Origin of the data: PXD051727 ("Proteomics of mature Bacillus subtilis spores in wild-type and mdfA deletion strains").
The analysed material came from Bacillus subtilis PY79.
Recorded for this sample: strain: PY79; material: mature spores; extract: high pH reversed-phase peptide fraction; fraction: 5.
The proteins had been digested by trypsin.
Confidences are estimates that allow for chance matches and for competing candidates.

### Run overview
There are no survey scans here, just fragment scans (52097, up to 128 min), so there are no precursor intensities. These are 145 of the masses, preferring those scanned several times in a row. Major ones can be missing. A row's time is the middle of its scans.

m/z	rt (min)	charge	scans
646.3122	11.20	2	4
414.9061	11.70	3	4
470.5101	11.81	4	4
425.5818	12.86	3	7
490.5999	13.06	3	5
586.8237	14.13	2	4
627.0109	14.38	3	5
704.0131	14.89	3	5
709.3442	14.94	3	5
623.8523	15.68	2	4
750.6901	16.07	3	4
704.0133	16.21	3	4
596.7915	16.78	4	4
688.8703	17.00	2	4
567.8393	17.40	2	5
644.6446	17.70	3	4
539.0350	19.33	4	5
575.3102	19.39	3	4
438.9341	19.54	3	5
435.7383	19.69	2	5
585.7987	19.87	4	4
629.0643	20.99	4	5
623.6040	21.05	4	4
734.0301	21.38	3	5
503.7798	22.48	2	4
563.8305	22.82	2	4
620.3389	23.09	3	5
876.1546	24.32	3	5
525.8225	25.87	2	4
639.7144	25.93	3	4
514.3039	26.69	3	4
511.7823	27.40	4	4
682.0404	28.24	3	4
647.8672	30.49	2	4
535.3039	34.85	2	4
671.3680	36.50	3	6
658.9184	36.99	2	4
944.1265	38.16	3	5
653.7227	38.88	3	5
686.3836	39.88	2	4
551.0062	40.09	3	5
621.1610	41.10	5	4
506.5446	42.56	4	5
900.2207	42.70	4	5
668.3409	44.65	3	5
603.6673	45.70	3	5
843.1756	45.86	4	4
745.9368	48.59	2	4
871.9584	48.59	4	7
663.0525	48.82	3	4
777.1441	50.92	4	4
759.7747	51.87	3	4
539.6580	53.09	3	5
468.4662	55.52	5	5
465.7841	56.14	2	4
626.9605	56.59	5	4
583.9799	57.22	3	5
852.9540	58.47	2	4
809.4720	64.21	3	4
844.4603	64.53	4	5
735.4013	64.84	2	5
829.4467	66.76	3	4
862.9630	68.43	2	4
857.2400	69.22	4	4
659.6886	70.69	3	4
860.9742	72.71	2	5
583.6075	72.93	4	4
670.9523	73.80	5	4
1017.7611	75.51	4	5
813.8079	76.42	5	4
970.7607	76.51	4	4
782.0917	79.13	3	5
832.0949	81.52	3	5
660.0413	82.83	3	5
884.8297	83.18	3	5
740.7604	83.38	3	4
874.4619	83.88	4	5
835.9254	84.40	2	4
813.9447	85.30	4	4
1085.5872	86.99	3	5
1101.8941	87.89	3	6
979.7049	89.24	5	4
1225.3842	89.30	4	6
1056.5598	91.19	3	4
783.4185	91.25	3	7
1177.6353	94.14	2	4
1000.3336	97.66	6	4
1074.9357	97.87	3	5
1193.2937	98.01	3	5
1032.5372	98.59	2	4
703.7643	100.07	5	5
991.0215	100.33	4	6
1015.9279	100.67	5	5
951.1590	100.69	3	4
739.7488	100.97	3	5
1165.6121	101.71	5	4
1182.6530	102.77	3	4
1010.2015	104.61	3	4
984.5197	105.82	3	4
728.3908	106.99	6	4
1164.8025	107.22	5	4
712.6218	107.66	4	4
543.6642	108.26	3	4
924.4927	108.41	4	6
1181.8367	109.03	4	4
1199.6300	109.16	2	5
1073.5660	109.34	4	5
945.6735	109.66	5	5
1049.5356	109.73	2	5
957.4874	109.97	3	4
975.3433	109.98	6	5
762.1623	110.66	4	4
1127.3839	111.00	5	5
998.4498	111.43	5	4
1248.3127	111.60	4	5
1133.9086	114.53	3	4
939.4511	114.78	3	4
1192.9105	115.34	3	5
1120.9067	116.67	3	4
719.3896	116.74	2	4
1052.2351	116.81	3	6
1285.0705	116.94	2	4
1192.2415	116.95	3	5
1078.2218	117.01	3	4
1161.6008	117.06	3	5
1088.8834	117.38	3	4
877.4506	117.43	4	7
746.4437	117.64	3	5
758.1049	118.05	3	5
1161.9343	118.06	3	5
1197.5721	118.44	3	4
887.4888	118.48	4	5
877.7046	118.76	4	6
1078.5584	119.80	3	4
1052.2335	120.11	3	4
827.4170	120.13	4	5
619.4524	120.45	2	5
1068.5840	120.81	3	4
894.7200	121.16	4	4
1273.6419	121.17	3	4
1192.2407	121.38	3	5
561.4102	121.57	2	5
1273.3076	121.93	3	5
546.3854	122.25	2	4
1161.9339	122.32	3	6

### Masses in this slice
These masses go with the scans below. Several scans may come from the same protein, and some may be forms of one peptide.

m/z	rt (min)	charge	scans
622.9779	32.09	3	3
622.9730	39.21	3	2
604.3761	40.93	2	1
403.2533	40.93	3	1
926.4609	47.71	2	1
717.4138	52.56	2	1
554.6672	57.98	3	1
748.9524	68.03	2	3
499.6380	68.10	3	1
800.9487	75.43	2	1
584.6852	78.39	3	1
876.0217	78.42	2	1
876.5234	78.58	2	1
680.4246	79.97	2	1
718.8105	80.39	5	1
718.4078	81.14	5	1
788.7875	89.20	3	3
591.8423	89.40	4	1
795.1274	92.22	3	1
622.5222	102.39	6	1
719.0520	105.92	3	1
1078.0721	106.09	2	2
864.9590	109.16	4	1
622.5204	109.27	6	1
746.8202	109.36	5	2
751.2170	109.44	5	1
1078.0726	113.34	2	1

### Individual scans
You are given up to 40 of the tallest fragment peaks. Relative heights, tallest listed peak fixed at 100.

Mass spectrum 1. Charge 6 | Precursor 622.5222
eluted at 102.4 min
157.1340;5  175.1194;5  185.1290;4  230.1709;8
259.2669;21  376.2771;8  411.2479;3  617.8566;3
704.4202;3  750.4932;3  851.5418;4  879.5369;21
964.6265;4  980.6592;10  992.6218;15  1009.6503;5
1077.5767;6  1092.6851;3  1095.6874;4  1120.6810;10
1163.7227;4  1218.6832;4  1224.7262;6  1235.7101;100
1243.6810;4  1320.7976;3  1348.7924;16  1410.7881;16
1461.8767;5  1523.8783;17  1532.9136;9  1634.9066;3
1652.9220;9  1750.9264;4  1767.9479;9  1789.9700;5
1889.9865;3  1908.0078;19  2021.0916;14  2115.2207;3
First choice: [+229.1629]-YK[+229.1629]ELQDIIAILGM[+15.9949]DELGEEDK[+229.1629]LVVHR
Assignment confidence: probable
Source protein: ATP synthase subunit beta (atpD, P37809)
Matched peaks: 157.1340 IA-CO internal, 175.1194 y1, 185.1290 IA internal, 230.1709 whole tag, 411.2479 y3, 750.4932 b2, 851.5418 a3, 879.5369 b3, 964.6265 a4, 980.6592 y6, 992.6218 b4, 1092.6851 a5, 1095.6874 y7, 1120.6810 b5, 1218.6832 b6-NH3, 1224.7262 y8, 1235.7101 b6, 1320.7976 a7, 1348.7924 b7, 1410.7881 y10, 1461.8767 b8, 1523.8783 y11, 1532.9136 b9, 1634.9066 y12-H2O, 1652.9220 y12, 1750.9264 y13-NH3, 1767.9479 y13, 1908.0078 y15-CH4SO, 2021.0916 y16-CH4SO

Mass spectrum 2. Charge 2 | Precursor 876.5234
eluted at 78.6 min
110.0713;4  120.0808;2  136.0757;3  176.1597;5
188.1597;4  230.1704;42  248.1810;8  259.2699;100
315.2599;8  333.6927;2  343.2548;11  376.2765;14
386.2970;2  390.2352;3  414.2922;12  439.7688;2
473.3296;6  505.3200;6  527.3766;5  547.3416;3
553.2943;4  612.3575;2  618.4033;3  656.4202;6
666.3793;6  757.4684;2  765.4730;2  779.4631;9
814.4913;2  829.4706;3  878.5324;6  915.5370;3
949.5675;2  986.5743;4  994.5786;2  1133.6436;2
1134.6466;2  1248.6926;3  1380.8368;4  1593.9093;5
First choice: [+229.1629]-LALETGTAFIEK[+229.1629] at M+1
Assignment confidence: secure
Source protein: Methylthioribose kinase (mtnK, O31663)
Matched peaks: 120.0808 immonium F, 230.1704 whole tag, 315.2599 a1, 343.2548 b1, 376.2765 y1, 386.2970 a2, 414.2922 b2, 505.3200 y2, 527.3766 b3, 618.4033 y3, 656.4202 b4, 757.4684 b5, 765.4730 y4, 814.4913 b6, 915.5370 b7, 986.5743 b8, 994.5786 y7, 1133.6436 b9, 1134.6466 b9 13C

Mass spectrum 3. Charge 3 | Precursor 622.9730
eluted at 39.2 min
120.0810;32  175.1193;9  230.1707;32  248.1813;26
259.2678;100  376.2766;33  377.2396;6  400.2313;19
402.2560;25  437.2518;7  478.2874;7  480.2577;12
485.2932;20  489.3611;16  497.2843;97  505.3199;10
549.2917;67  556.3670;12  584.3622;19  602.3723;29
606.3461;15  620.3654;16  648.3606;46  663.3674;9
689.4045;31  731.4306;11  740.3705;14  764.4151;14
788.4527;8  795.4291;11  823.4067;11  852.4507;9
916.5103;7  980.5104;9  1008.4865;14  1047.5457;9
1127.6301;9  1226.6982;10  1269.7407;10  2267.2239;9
First choice: [+229.1629]-TAM[+15.9949]VFGQM[+15.9949]NEPPGAR
Assignment confidence: secure
Source protein: ATP synthase subunit beta (atpD, P37809)
Matched peaks: 120.0810 immonium F, 175.1193 y1, 230.1707 whole tag, 400.2313 y4, 402.2560 b2, 480.2577 y5-NH3, 485.2932 b3-CH4SO, 497.2843 y5, 549.2917 b3, 584.3622 b4-CH4SO, 620.3654 a4, 648.3606 b4, 731.4306 b5-CH4SO, 740.3705 y7, 788.4527 b6-CH4SO, 795.4291 b5, 823.4067 y8-CH4SO, 852.4507 b6, 916.5103 b7-CH4SO, 980.5104 b7, 1008.4865 y10-CH4SO

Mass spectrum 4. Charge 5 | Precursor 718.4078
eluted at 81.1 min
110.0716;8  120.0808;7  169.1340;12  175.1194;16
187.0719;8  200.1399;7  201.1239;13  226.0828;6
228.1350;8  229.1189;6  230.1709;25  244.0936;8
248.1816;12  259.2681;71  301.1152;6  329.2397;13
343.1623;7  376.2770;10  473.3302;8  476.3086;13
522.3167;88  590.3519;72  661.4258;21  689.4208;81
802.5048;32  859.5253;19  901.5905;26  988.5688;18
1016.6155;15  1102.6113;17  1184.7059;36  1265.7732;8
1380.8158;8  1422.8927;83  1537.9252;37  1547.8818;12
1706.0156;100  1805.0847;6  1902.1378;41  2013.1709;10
First choice: [+229.1629]-VFNVLGENIDLNEPVPADAK[+229.1629]K[+229.1629]DPIHR
Assignment confidence: secure
Source protein: ATP synthase subunit beta (atpD, P37809)
Matched peaks: 110.0716 immonium H, 120.0808 immonium F, 175.1194 y1, 187.0719 GE internal, 200.1399 NI-CO internal, 201.1239 ID-CO internal, 226.0828 EN-H2O internal, 228.1350 NI internal, 229.1189 ID internal, 230.1709 whole tag, 244.0936 EN internal, 301.1152 GEN internal, 329.2397 b1, 343.1623 NID internal, 476.3086 b2, 522.3167 y4, 590.3519 b3, 661.4258 a4, 689.4208 b4, 802.5048 b5, 859.5253 b6, 901.5905 DAK[+229.1629]K[+229.1629] internal, 988.5688 b7, 1102.6113 b8, 1422.8927 y8, 1537.9252 y9, 1706.0156 y11, 1805.0847 y12, 1902.1378 y13, 2013.1709 y14-H2O

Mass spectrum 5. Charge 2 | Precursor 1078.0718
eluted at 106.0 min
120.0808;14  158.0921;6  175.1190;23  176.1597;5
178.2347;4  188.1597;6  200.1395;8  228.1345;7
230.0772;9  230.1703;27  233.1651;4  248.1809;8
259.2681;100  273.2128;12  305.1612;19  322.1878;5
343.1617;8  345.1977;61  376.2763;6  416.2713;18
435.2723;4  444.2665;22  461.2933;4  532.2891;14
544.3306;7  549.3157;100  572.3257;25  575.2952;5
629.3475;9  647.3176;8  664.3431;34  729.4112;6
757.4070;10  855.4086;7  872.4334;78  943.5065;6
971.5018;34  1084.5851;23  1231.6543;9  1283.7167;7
First choice: [+229.1629]-DVQGQDVLFFIDNIFR
Assignment confidence: secure
Source protein: ATP synthase subunit beta (atpD, P37809)
Matched peaks: 120.0808 immonium F, 158.0921 y1-NH3, 175.1190 y1, 200.1395 VQ-CO internal, 228.1345 VQ internal, 230.0772 DN internal, 230.1703 whole tag, 305.1612 y2-NH3, 322.1878 y2, 343.1617 QDV internal, 345.1977 b1, 416.2713 a2, 435.2723 y3, 444.2665 b2, 532.2891 y4-NH3, 544.3306 a3, 549.3157 y4, 572.3257 b3, 629.3475 b4, 647.3176 y5-NH3, 664.3431 y5, 729.4112 a5, 757.4070 b5, 855.4086 b6-NH3, 872.4334 b6, 943.5065 a7, 971.5018 b7, 1084.5851 b8, 1231.6543 b9, 1283.7167 y10

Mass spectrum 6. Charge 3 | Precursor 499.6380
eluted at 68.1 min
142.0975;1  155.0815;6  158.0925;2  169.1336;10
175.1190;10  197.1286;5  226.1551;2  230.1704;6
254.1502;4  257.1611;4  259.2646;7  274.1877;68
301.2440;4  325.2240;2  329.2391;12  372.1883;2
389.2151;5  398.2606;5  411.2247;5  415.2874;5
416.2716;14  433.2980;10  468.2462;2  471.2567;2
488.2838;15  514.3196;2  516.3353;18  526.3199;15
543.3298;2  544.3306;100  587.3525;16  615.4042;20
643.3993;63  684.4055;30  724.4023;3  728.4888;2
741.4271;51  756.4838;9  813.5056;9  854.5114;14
First choice: [+229.1629]-VSQVLGPVVDVR
Assignment confidence: secure
Source protein: ATP synthase subunit beta (atpD, P37809)
Matched peaks: 155.0815 GP internal, 158.0925 y1-NH3, 169.1336 PV-CO internal, 175.1190 y1, 197.1286 PV internal, 230.1704 whole tag, 254.1502 GPV internal, 257.1611 y2-NH3, 274.1877 y2, 301.2440 a1, 329.2391 b1, 372.1883 y3-NH3, 389.2151 y3, 398.2606 b2-H2O, 411.2247 PVVD internal, 416.2716 b2, 471.2567 y4-NH3, 488.2838 y4, 516.3353 a3, 526.3199 b3-H2O, 544.3306 b3, 587.3525 y5, 615.4042 a4, 643.3993 b4, 684.4055 y6, 724.4023 y7-NH3, 728.4888 a5, 741.4271 y7, 756.4838 b5, 813.5056 b6, 854.5114 y8

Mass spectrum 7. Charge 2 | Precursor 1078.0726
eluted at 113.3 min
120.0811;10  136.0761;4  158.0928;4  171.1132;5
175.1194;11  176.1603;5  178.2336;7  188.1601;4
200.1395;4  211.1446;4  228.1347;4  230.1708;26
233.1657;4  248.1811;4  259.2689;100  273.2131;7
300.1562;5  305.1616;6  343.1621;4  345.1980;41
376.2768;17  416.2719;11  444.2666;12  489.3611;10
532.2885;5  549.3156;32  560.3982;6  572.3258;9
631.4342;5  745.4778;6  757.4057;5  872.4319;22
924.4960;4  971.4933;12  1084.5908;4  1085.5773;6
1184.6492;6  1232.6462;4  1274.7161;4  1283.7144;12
Same precursor as scan 5, but 7 min later. Shared peaks include scan 5's b3, b5, b6, b7, b8, y1, y4 and y10.
First choice: [+229.1629]-DVQGQDVLFFIDNIFR
Assignment confidence: secure
Source protein: ATP synthase subunit beta (atpD, P37809)
Matched peaks: 120.0811 immonium F, 158.0928 y1-NH3, 175.1194 y1, 200.1395 VQ-CO internal, 228.1347 VQ internal, 230.1708 whole tag, 305.1616 y2-NH3, 343.1621 QDV internal, 345.1980 b1, 416.2719 a2, 444.2666 b2, 532.2885 y4-NH3, 549.3156 y4, 572.3258 b3, 757.4057 b5, 872.4319 b6, 924.4960 y7, 971.4933 b7, 1084.5908 b8, 1184.6492 y9, 1283.7144 y10

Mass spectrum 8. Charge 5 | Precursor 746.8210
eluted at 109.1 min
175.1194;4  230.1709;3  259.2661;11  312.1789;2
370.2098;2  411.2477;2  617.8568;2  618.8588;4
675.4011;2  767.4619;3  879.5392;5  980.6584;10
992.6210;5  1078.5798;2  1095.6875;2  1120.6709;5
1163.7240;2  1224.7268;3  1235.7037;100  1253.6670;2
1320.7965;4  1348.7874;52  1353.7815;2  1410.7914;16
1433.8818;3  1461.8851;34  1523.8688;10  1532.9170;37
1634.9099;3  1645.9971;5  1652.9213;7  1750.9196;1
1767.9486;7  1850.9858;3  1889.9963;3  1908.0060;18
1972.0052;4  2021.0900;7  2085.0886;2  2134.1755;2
The same neutral mass as scan 1, at another charge, but 7 min later. The peaks in common include that scan's y3, y6, y7, y8, y10, y11, y12 and y13.
First choice: [+229.1629]-YK[+229.1629]ELQDIIAILGM[+15.9949]DELGEEDK[+229.1629]LVVHR
Assignment confidence: secure
Source protein: ATP synthase subunit beta (atpD, P37809)
Matched peaks: 175.1194 y1, 230.1709 whole tag, 312.1789 y2, 411.2477 y3, 879.5392 b3, 980.6584 y6, 992.6210 b4, 1095.6875 y7, 1120.6709 b5, 1224.7268 y8, 1235.7037 b6, 1320.7965 a7, 1348.7874 b7, 1353.7815 y9, 1410.7914 y10, 1433.8818 a8, 1461.8851 b8, 1523.8688 y11, 1532.9170 b9, 1634.9099 y12-H2O, 1645.9971 b10, 1652.9213 y12, 1750.9196 y13-NH3, 1767.9486 y13, 1850.9858 y14-CH4SO, 1908.0060 y15-CH4SO, 1972.0052 y15, 2021.0900 y16-CH4SO, 2085.0886 y16, 2134.1755 y17-CH4SO

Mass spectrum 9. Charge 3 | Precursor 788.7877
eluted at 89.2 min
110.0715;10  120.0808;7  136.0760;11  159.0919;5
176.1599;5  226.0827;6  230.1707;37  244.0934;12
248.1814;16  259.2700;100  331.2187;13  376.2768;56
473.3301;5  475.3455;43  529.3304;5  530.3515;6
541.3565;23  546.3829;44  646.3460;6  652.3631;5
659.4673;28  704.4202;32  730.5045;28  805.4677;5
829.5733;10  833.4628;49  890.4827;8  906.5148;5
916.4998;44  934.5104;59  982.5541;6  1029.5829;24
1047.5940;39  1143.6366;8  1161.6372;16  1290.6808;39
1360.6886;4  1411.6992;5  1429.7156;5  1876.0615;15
First choice: [+229.1629]-TPLYETLNESSAVALAVK[+229.1629]
Assignment confidence: secure
Source protein: Methylthioribose kinase (mtnK, O31663)
Matched peaks: 136.0760 immonium Y, 226.0827 NE-H2O internal, 230.1707 whole tag, 244.0934 NE internal, 331.2187 b1, 376.2768 y1, 475.3455 y2, 529.3304 y9-NH3^2+, 541.3565 b3, 546.3829 y3, 659.4673 y4, 704.4202 b4, 730.5045 y5, 805.4677 a5, 829.5733 y6, 833.4628 b5, 906.5148 a6, 916.4998 b6-H2O, 934.5104 b6, 1029.5829 b7-H2O, 1047.5940 b7, 1143.6366 b8-H2O, 1161.6372 b8, 1290.6808 b9, 1360.6886 b10-NH3

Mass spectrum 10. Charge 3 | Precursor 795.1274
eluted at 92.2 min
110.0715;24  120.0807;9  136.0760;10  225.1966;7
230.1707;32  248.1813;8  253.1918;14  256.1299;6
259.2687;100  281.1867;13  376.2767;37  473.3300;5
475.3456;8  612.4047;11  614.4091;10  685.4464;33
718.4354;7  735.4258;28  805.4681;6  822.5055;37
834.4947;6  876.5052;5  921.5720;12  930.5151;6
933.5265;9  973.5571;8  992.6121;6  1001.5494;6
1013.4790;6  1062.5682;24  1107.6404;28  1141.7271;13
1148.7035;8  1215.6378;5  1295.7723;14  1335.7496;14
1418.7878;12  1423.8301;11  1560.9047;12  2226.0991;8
First choice: [+229.1629]-TIGLAHVADLDTIVPFDK[+229.1629]
Assignment confidence: secure
Source protein: Methylthioribose kinase (mtnK, O31663)
Matched peaks: 110.0715 immonium H, 120.0807 immonium F, 230.1707 whole tag, 376.2767 y1, 473.3300 a3, 614.4091 b4, 685.4464 b5, 735.4258 y4, 822.5055 b6, 834.4947 y5, 921.5720 b7, 992.6121 b8, 1107.6404 b9, 1335.7496 b11, 1418.7878 b12-H2O

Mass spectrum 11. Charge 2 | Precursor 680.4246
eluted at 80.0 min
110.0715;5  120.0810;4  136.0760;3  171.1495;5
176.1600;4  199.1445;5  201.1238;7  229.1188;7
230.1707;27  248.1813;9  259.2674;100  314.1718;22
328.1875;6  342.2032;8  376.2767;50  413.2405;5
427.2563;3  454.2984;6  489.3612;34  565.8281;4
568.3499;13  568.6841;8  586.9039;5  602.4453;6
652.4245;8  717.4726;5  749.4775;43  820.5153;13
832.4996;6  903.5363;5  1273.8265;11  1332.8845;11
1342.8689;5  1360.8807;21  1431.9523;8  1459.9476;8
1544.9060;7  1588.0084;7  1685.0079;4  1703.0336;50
First choice: VVDLLAPYIK[+229.1629]
Assignment confidence: secure
Source protein: ATP synthase subunit beta (atpD, P37809)
Matched peaks: 136.0760 immonium Y, 171.1495 a2, 199.1445 b2, 230.1707 whole tag, 314.1718 b3, 328.1875 VDL internal, 342.2032 DLL internal, 376.2767 y1, 413.2405 DLLA internal, 427.2563 b4, 489.3612 y2, 652.4245 y3, 749.4775 y4, 820.5153 y5

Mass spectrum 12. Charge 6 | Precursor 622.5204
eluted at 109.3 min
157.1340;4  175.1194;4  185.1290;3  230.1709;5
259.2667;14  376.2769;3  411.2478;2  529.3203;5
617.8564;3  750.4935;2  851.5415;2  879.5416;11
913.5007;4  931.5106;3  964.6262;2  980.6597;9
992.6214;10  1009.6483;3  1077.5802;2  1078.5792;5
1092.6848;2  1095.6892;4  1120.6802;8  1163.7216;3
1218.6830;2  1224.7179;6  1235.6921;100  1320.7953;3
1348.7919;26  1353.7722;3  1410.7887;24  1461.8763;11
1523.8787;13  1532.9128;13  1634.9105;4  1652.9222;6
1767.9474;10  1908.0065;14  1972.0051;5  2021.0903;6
The same neutral mass as scan 8, in a different charge state and at about the same time. Recurring here: scan 8's y6, y7, y9, y10, y11, y12, y13 and y15.
First choice: [+229.1629]-YK[+229.1629]ELQDIIAILGM[+15.9949]DELGEEDK[+229.1629]LVVHR
Assignment confidence: secure
Source protein: ATP synthase subunit beta (atpD, P37809)
Matched peaks: 157.1340 IA-CO internal, 175.1194 y1, 185.1290 IA internal, 230.1709 whole tag, 411.2478 y3, 750.4935 b2, 851.5415 a3, 879.5416 b3, 913.5007 y22^3+, 964.6262 a4, 980.6597 y6, 992.6214 b4, 1092.6848 a5, 1095.6892 y7, 1120.6802 b5, 1218.6830 b6-NH3, 1320.7953 a7, 1348.7919 b7, 1353.7722 y9, 1410.7887 y10, 1461.8763 b8, 1523.8787 y11, 1532.9128 b9, 1634.9105 y12-H2O, 1652.9222 y12, 1767.9474 y13, 1908.0065 y15-CH4SO, 1972.0051 y15, 2021.0903 y16-CH4SO

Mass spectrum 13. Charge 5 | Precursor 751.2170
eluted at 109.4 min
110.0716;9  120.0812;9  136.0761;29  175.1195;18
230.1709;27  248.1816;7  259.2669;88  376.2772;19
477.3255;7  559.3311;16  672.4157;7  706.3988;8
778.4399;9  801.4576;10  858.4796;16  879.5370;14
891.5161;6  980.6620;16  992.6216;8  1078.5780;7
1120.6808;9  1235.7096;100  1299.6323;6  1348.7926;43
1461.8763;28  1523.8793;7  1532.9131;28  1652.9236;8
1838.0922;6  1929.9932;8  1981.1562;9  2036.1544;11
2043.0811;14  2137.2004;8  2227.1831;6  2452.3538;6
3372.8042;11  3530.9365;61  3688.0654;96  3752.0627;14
First choice: no peptide assigned

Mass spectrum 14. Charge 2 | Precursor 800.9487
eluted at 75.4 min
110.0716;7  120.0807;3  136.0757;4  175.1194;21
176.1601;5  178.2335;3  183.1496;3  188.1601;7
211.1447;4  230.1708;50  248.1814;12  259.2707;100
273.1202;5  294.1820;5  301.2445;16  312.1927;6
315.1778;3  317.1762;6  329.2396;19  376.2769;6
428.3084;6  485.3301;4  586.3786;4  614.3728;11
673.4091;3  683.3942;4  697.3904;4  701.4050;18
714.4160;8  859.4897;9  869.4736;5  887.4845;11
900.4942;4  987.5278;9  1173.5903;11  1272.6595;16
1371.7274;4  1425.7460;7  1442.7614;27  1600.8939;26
First choice: [+229.1629]-VVGESWPLTIDR
Assignment confidence: secure
Source protein: Methylthioribose kinase (mtnK, O31663)
Matched peaks: 175.1194 y1, 230.1708 whole tag, 273.1202 y2-NH3, 294.1820 PLT-H2O internal, 301.2445 a1, 312.1927 PLT internal, 329.2396 b1, 428.3084 b2, 485.3301 b3, 586.3786 a4, 614.3728 b4, 673.4091 a5, 683.3942 b5-H2O, 697.3904 y6-NH3, 701.4050 b5, 714.4160 y6, 859.4897 a6, 869.4736 b6-H2O, 887.4845 b6, 900.4942 y7, 987.5278 y8, 1173.5903 y10, 1272.6595 y11, 1600.8939 parent

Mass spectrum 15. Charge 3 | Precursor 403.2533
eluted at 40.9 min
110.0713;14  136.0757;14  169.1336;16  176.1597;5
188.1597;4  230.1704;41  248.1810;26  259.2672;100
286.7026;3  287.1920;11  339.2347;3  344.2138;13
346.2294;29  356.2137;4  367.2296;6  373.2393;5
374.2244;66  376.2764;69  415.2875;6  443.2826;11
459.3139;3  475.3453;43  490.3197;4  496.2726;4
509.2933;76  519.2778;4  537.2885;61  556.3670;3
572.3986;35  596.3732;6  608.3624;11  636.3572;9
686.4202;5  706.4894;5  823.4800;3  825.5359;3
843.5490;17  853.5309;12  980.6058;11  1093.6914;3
First choice: [+229.1629]-GSYVPVK[+229.1629]
Assignment confidence: secure
Source protein: ATP synthase subunit beta (atpD, P37809)
Matched peaks: 136.0757 immonium Y, 230.1704 whole tag, 286.7026 y3^2+, 287.1920 b1, 346.2294 a2, 356.2137 b2-H2O, 374.2244 b2, 376.2764 y1, 475.3453 y2, 509.2933 a3, 519.2778 b3-H2O, 537.2885 b3, 572.3986 y3, 608.3624 a4, 636.3572 b4

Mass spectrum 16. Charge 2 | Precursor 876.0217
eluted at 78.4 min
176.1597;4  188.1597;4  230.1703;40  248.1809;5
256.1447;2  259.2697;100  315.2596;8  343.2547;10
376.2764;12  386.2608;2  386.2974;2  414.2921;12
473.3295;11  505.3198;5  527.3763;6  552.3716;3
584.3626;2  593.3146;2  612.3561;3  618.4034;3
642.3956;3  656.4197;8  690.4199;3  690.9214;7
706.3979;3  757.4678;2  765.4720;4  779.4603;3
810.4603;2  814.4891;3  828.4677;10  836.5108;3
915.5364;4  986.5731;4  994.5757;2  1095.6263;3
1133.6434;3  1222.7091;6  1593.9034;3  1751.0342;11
First choice: [+229.1629]-LALETGTAFIEK[+229.1629]
Assignment confidence: secure
Source protein: Methylthioribose kinase (mtnK, O31663)
Matched peaks: 230.1703 whole tag, 315.2596 a1, 343.2547 b1, 376.2764 y1, 386.2974 a2, 414.2921 b2, 505.3198 y2, 527.3763 b3, 618.4034 y3, 656.4197 b4, 757.4678 b5, 765.4720 y4, 814.4891 b6, 836.5108 y5, 915.5364 b7, 986.5731 b8, 994.5757 y7, 1095.6263 y8, 1133.6434 b9, 1751.0342 parent

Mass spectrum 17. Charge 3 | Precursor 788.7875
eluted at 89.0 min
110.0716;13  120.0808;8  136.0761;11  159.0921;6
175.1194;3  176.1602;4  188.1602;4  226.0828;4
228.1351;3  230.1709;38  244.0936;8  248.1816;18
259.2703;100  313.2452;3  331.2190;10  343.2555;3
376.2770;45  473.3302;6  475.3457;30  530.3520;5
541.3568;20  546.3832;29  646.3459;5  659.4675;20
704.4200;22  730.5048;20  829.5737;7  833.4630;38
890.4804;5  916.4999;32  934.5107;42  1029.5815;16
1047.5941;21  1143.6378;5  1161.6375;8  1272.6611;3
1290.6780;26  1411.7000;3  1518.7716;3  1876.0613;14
Same precursor as scan 9 and at about the same time. The peaks in common include scan 9's b8, b9, y1, y2, y3, y4, y5 and y6.
First choice: [+229.1629]-TPLYETLNESSAVALAVK[+229.1629]
Assignment confidence: secure
Source protein: Methylthioribose kinase (mtnK, O31663)
Matched peaks: 136.0761 immonium Y, 226.0828 NE-H2O internal, 228.1351 LN internal, 230.1709 whole tag, 244.0936 NE internal, 331.2190 b1, 376.2770 y1, 475.3457 y2, 541.3568 b3, 546.3832 y3, 659.4675 y4, 704.4200 b4, 730.5048 y5, 829.5737 y6, 833.4630 b5, 916.4999 b6-H2O, 934.5107 b6, 1029.5815 b7-H2O, 1047.5941 b7, 1143.6378 b8-H2O, 1161.6375 b8, 1272.6611 b9-H2O, 1290.6780 b9

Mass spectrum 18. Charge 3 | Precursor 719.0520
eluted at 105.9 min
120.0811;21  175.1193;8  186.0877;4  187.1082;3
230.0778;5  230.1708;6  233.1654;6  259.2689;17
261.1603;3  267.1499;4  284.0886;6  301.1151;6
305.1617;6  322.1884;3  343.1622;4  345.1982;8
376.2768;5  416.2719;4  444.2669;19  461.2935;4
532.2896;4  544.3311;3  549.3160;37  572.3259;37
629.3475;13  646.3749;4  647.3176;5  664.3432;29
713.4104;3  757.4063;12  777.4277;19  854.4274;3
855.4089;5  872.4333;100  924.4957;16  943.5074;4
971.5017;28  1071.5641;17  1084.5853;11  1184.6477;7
The same neutral mass as scan 7, at another charge, but 7 min earlier. The peaks in common include scan 7's b5, b6, b7, b8, y1, y4, y7 and y9.
First choice: [+229.1629]-DVQGQDVLFFIDNIFR
Assignment confidence: secure
Source protein: ATP synthase subunit beta (atpD, P37809)
Matched peaks: 120.0811 immonium F, 175.1193 y1, 186.0877 QG internal, 230.0778 DN internal, 230.1708 whole tag, 233.1654 LF-CO internal, 261.1603 LF internal, 301.1151 GQD internal, 305.1617 y2-NH3, 322.1884 y2, 343.1622 QDV internal, 345.1982 b1, 416.2719 a2, 444.2669 b2, 532.2896 y4-NH3, 544.3311 a3, 549.3160 y4, 572.3259 b3, 629.3475 b4, 647.3176 y5-NH3, 664.3432 y5, 757.4063 b5, 777.4277 y6, 854.4274 b6-H2O, 855.4089 b6-NH3, 872.4333 b6, 924.4957 y7, 943.5074 a7, 971.5017 b7, 1071.5641 y8, 1084.5853 b8, 1184.6477 y9

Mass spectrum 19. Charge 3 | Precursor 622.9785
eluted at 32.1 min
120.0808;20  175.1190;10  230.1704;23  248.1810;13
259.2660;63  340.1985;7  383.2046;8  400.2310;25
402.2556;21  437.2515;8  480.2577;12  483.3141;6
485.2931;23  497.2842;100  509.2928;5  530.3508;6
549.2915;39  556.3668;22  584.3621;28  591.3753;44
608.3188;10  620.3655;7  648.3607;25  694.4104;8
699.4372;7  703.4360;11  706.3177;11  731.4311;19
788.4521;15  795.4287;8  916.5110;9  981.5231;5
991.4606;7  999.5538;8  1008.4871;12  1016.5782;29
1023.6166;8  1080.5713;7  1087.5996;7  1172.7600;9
Same precursor as scan 3, but 7 min earlier. Shared peaks include scan 3's b2, b3, b4, b5, y1, y4 and y5.
First choice: [+229.1629]-TAM[+15.9949]VFGQM[+15.9949]NEPPGAR
Assignment confidence: probable
Source protein: ATP synthase subunit beta (atpD, P37809)
Matched peaks: 120.0808 immonium F, 175.1190 y1, 230.1704 whole tag, 383.2046 y4-NH3, 400.2310 y4, 402.2556 b2, 480.2577 y5-NH3, 485.2931 b3-CH4SO, 497.2842 y5, 549.2915 b3, 584.3621 b4-CH4SO, 608.3188 y6-H2O, 620.3655 a4, 648.3607 b4, 731.4311 b5-CH4SO, 788.4521 b6-CH4SO, 795.4287 b5, 916.5110 b7-CH4SO, 1008.4871 y10-CH4SO

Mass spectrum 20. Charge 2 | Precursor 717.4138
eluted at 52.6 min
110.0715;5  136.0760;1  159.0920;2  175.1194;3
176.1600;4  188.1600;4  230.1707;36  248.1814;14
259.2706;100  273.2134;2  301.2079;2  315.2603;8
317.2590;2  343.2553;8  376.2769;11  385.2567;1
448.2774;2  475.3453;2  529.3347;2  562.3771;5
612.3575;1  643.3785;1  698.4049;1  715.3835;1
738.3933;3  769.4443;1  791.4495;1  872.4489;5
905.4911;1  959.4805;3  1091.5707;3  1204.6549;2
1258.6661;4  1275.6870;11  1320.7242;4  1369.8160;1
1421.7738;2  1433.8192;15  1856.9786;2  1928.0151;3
First choice: [+229.1629]-LWNNDSVK[+229.1629]
Assignment confidence: secure
Source protein: Methylthioribose kinase (mtnK, O31663)
Matched peaks: 159.0920 immonium W, 230.1707 whole tag, 315.2603 a1, 343.2553 b1, 376.2769 y1, 475.3453 y2, 529.3347 b2, 562.3771 y3, 643.3785 b3, 791.4495 y5, 872.4489 b5, 905.4911 y6, 959.4805 b6, 1091.5707 y7, 1433.8192 parent

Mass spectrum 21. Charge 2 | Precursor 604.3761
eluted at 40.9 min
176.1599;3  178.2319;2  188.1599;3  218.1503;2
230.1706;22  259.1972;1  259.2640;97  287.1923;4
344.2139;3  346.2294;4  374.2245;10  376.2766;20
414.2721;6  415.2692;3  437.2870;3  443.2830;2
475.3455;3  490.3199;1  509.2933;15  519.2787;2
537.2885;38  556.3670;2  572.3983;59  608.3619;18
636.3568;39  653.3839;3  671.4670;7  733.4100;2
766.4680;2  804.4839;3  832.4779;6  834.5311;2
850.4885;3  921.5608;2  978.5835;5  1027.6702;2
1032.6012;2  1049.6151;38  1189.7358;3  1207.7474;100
The same neutral mass as scan 15, in a different charge state and at about the same time. Recurring here: scan 15's b1, b2, b3, b4, y1, y2 and y3.
First choice: [+229.1629]-GSYVPVK[+229.1629]
Assignment confidence: secure
Source protein: ATP synthase subunit beta (atpD, P37809)
Matched peaks: 230.1706 whole tag, 259.1972 a1, 287.1923 b1, 346.2294 a2, 374.2245 b2, 376.2766 y1, 475.3455 y2, 509.2933 a3, 519.2787 b3-H2O, 537.2885 b3, 572.3983 y3, 608.3619 a4, 636.3568 b4, 671.4670 y4, 733.4100 b5, 804.4839 a6, 832.4779 b6, 834.5311 y5, 921.5608 y6, 1207.7474 parent

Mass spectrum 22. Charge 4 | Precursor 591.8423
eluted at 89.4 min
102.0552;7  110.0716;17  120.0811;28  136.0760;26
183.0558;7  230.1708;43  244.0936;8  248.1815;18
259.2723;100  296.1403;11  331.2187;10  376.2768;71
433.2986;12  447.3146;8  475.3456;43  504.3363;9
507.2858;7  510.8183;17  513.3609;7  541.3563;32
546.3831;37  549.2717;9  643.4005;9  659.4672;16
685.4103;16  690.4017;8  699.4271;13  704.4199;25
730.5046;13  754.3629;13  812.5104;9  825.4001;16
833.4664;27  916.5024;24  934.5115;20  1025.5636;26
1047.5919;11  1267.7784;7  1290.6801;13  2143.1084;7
The same neutral mass as scan 17, at another charge and at about the same time. The peaks in common include that scan's b6, b7, b9, y1, y2, y3, y4 and y5.
First choice: [+229.1629]-TPLYETLNESSAVALAVK[+229.1629]
Assignment confidence: secure
Source protein: Methylthioribose kinase (mtnK, O31663)
Matched peaks: 102.0552 immonium E, 136.0760 immonium Y, 230.1708 whole tag, 244.0936 NE internal, 331.2187 b1, 376.2768 y1, 475.3456 y2, 513.3609 a3, 541.3563 b3, 546.3831 y3, 659.4672 y4, 704.4199 b4, 730.5046 y5, 833.4664 b5, 916.5024 b6-H2O, 934.5115 b6, 1047.5919 b7, 1290.6801 b9

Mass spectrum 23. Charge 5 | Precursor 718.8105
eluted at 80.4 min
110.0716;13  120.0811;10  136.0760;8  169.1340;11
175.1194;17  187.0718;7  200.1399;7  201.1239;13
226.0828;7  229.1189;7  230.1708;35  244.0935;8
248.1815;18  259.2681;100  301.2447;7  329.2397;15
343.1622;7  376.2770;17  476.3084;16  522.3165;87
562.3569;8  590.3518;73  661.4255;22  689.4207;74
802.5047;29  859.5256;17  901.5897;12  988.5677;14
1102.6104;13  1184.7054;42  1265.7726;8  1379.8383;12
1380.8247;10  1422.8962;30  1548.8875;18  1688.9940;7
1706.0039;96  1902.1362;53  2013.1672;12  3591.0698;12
First choice: [+229.1629]-VFNVLGENIDLNEPVPADAK[+229.1629]K[+229.1629]DPIHR at M+2
Assignment confidence: probable
Next best: [+229.1629]-VFNVLGENIDLN[+0.9840]EPVPADAK[+229.1629]K[+229.1629]DPIHR at M+1 (outside chance)
The extra dalton could be deamidation or an isotope peak.
Source protein: ATP synthase subunit beta (atpD, P37809)
Matched peaks, taking the likeliest candidate: 110.0716 immonium H, 120.0811 immonium F, 175.1194 y1, 187.0718 GE internal, 201.1239 ID-CO internal, 226.0828 EN-H2O internal, 229.1189 ID internal, 230.1708 whole tag, 244.0935 EN internal, 301.2447 a1, 329.2397 b1, 343.1622 NID internal, 476.3084 b2, 522.3165 y4, 562.3569 a3, 590.3518 b3, 661.4255 a4, 689.4207 b4, 802.5047 b5, 859.5256 b6, 901.5897 DAK[+229.1629]K[+229.1629] internal, 988.5677 b7, 1102.6104 b8, 1422.8962 y8, 1688.9940 y11-NH3, 1706.0039 y11, 1902.1362 y13, 2013.1672 y14-H2O

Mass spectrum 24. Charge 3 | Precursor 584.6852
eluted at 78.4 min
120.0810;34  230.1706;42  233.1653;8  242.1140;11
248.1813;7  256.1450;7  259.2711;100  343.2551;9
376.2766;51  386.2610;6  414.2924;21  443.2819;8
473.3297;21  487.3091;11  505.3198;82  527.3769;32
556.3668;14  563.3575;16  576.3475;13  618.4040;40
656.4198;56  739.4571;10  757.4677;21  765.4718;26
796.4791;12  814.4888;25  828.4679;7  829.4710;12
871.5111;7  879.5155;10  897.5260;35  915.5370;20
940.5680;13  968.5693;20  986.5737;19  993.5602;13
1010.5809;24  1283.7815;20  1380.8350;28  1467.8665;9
First choice: [+229.1629]-LALETGTAFIEK[+229.1629] at M+1
Assignment confidence: secure
Source protein: Methylthioribose kinase (mtnK, O31663)
Matched peaks: 120.0810 immonium F, 230.1706 whole tag, 343.2551 b1, 376.2766 y1, 414.2924 b2, 487.3091 y2-H2O, 505.3198 y2, 527.3769 b3, 618.4040 y3, 656.4198 b4, 739.4571 b5-H2O, 757.4677 b5, 765.4718 y4, 796.4791 b6-H2O, 814.4888 b6, 897.5260 b7-H2O, 915.5370 b7, 968.5693 b8-H2O, 986.5737 b8

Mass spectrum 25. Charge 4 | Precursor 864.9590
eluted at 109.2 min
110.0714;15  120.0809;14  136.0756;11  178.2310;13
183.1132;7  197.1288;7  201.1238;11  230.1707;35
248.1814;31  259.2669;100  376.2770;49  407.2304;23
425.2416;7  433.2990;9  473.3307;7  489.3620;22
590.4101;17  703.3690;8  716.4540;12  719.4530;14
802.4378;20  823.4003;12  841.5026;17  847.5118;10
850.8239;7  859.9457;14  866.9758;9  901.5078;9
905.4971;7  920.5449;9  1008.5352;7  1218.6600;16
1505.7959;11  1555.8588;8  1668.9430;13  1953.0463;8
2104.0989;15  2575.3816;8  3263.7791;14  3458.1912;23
First choice: no confident match

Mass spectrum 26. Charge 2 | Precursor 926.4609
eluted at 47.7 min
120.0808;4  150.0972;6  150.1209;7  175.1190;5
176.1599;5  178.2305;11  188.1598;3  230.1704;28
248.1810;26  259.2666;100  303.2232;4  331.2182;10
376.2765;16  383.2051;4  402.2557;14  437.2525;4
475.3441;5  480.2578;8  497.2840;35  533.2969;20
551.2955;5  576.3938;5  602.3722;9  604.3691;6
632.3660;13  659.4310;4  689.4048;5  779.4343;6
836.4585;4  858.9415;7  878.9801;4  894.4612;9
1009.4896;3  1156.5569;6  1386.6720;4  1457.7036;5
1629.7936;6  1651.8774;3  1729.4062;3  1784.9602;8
First choice: [+229.1629]-TAMVFGQM[+15.9949]NEPPGAR at M+1
Assignment confidence: secure
Source protein: ATP synthase subunit beta (atpD, P37809)
Matched peaks: 120.0808 immonium F, 175.1190 y1, 230.1704 whole tag, 303.2232 a1, 331.2182 b1, 383.2051 y4-NH3, 402.2557 b2, 480.2578 y5-NH3, 497.2840 y5, 533.2969 b3, 604.3691 a4, 632.3660 b4, 779.4343 b5, 836.4585 b6

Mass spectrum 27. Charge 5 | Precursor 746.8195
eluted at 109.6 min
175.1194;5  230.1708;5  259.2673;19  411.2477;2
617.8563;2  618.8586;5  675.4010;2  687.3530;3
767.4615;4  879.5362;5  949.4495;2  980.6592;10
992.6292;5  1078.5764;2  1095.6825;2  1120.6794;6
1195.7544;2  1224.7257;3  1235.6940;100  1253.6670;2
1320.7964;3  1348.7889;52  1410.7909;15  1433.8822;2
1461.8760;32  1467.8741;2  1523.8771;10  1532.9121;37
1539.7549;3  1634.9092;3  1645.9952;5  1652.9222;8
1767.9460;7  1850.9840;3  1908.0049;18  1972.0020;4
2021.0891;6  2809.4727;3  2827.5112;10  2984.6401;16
The same precursor as scan 8. Recurring here: that scan's y6, y7, y8, y10, y11, y12, y13 and y15.
First choice: [+229.1629]-YK[+229.1629]ELQDIIAILGM[+15.9949]DELGEEDK[+229.1629]LVVHR
Assignment confidence: secure
Source protein: ATP synthase subunit beta (atpD, P37809)
Matched peaks: 175.1194 y1, 230.1708 whole tag, 411.2477 y3, 879.5362 b3, 980.6592 y6, 992.6292 b4, 1095.6825 y7, 1120.6794 b5, 1224.7257 y8, 1320.7964 a7, 1348.7889 b7, 1410.7909 y10, 1433.8822 a8, 1461.8760 b8, 1523.8771 y11, 1532.9121 b9, 1634.9092 y12-H2O, 1645.9952 b10, 1652.9222 y12, 1767.9460 y13, 1850.9840 y14-CH4SO, 1908.0049 y15-CH4SO, 1972.0020 y15, 2021.0891 y16-CH4SO

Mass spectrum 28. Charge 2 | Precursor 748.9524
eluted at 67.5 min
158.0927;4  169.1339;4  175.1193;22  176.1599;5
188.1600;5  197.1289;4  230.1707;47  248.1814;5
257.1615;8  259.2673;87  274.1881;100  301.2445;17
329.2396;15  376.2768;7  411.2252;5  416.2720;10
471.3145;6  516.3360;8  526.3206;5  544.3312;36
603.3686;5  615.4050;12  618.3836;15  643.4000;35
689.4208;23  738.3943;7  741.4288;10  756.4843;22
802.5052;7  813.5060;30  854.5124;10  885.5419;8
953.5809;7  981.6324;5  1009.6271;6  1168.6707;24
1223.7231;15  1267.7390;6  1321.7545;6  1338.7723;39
Same neutral mass as scan 6, at another charge. The peaks in common include that scan's b3, b4, b5, b6, y1, y2, y7 and y8.
First choice: [+229.1629]-VSQVLGPVVDVR
Assignment confidence: secure
Source protein: ATP synthase subunit beta (atpD, P37809)
Matched peaks: 158.0927 y1-NH3, 169.1339 PV-CO internal, 175.1193 y1, 197.1289 PV internal, 230.1707 whole tag, 257.1615 y2-NH3, 274.1881 y2, 301.2445 a1, 329.2396 b1, 411.2252 PVVD internal, 416.2720 b2, 516.3360 a3, 526.3206 b3-H2O, 544.3312 b3, 615.4050 a4, 643.4000 b4, 741.4288 y7, 756.4843 b5, 813.5060 b6, 854.5124 y8, 953.5809 y9, 981.6324 a8, 1009.6271 b8, 1168.6707 y11, 1223.7231 b10
Another precursor seems to contribute: [+229.1629]-IGAFALTEAGSGSDAGSM[+15.9949]K[+229.1629]/3 at m/z 748.72, with 376.2768 y1, 471.3145 b3, 618.3836 b4, 689.4208 b5, 802.5052 b6

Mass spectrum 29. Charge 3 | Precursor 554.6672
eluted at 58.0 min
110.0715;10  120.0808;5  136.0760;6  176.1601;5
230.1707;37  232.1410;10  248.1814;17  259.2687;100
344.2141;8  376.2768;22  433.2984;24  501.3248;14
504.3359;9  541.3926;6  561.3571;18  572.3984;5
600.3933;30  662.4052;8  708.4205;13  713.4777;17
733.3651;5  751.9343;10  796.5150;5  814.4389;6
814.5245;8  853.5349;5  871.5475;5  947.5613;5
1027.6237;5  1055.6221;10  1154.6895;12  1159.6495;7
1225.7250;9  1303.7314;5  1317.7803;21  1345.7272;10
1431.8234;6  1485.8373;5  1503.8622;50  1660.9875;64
First choice: [+229.1629]-GLTVLTGETGAGK[+229.1629]
Assignment confidence: secure
Source protein: DNA repair protein RecN (recN, P17894)
Matched peaks: 230.1707 whole tag, 376.2768 y1, 433.2984 y2, 501.3248 b3, 504.3359 y3, 561.3571 y4, 572.3984 a4, 600.3933 b4, 662.4052 y5, 713.4777 b5, 796.5150 b6-H2O, 814.5245 b6, 853.5349 b7-H2O, 871.5475 b7

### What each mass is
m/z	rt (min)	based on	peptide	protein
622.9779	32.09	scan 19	[+229.1629]-TAM[+15.9949]VFGQM[+15.9949]NEPPGAR	atpD
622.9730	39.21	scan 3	[+229.1629]-TAM[+15.9949]VFGQM[+15.9949]NEPPGAR	atpD
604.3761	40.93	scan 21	[+229.1629]-GSYVPVK[+229.1629]	atpD
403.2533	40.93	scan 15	[+229.1629]-GSYVPVK[+229.1629]	atpD
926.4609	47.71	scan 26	[+229.1629]-TAMVFGQM[+15.9949]NEPPGAR at M+1	atpD
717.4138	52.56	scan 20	[+229.1629]-LWNNDSVK[+229.1629]	mtnK
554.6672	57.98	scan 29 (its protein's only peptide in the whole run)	[+229.1629]-GLTVLTGETGAGK[+229.1629]	recN (rests on one peptide)
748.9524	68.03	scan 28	[+229.1629]-VSQVLGPVVDVR	atpD
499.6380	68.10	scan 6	[+229.1629]-VSQVLGPVVDVR	atpD
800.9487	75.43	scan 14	[+229.1629]-VVGESWPLTIDR	mtnK
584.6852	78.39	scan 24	[+229.1629]-LALETGTAFIEK[+229.1629] at M+1	mtnK
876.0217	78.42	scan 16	[+229.1629]-LALETGTAFIEK[+229.1629]	mtnK
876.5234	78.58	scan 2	[+229.1629]-LALETGTAFIEK[+229.1629] at M+1	mtnK
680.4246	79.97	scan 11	VVDLLAPYIK[+229.1629]	atpD
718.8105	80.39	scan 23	[+229.1629]-VFNVLGENIDLNEPVPADAK[+229.1629]K[+229.1629]DPIHR at M+2	atpD
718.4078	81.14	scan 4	[+229.1629]-VFNVLGENIDLNEPVPADAK[+229.1629]K[+229.1629]DPIHR	atpD
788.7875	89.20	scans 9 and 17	[+229.1629]-TPLYETLNESSAVALAVK[+229.1629]	mtnK
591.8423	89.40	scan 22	[+229.1629]-TPLYETLNESSAVALAVK[+229.1629]	mtnK
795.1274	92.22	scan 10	[+229.1629]-TIGLAHVADLDTIVPFDK[+229.1629]	mtnK
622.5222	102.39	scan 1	[+229.1629]-YK[+229.1629]ELQDIIAILGM[+15.9949]DELGEEDK[+229.1629]LVVHR	atpD
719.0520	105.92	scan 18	[+229.1629]-DVQGQDVLFFIDNIFR	atpD
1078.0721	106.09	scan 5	[+229.1629]-DVQGQDVLFFIDNIFR	atpD
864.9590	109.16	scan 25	not assigned	-
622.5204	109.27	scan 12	[+229.1629]-YK[+229.1629]ELQDIIAILGM[+15.9949]DELGEEDK[+229.1629]LVVHR	atpD
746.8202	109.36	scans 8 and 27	[+229.1629]-YK[+229.1629]ELQDIIAILGM[+15.9949]DELGEEDK[+229.1629]LVVHR	atpD
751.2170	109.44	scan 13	not assigned	-
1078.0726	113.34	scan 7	[+229.1629]-DVQGQDVLFFIDNIFR	atpD

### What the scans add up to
- Scans 1, 3, 4, 5, 6, 7, 8, 11, 12, 15, 18, 19, 21, 23, 26, 27 and 28: 7 peptides of ATP synthase subunit beta (atpD, P37809). These scans cover residues 6-17, 95-120, 141-150, 211-225, 241-256, 377-402 and 425-431 of its 473 residues.
- Scans 2, 9, 10, 14, 16, 17, 20, 22 and 24: 5 peptides of Methylthioribose kinase (mtnK, O31663). These scans cover residues 6-23, 69-80, 205-212, 342-359 and 366-377 of its 397 residues.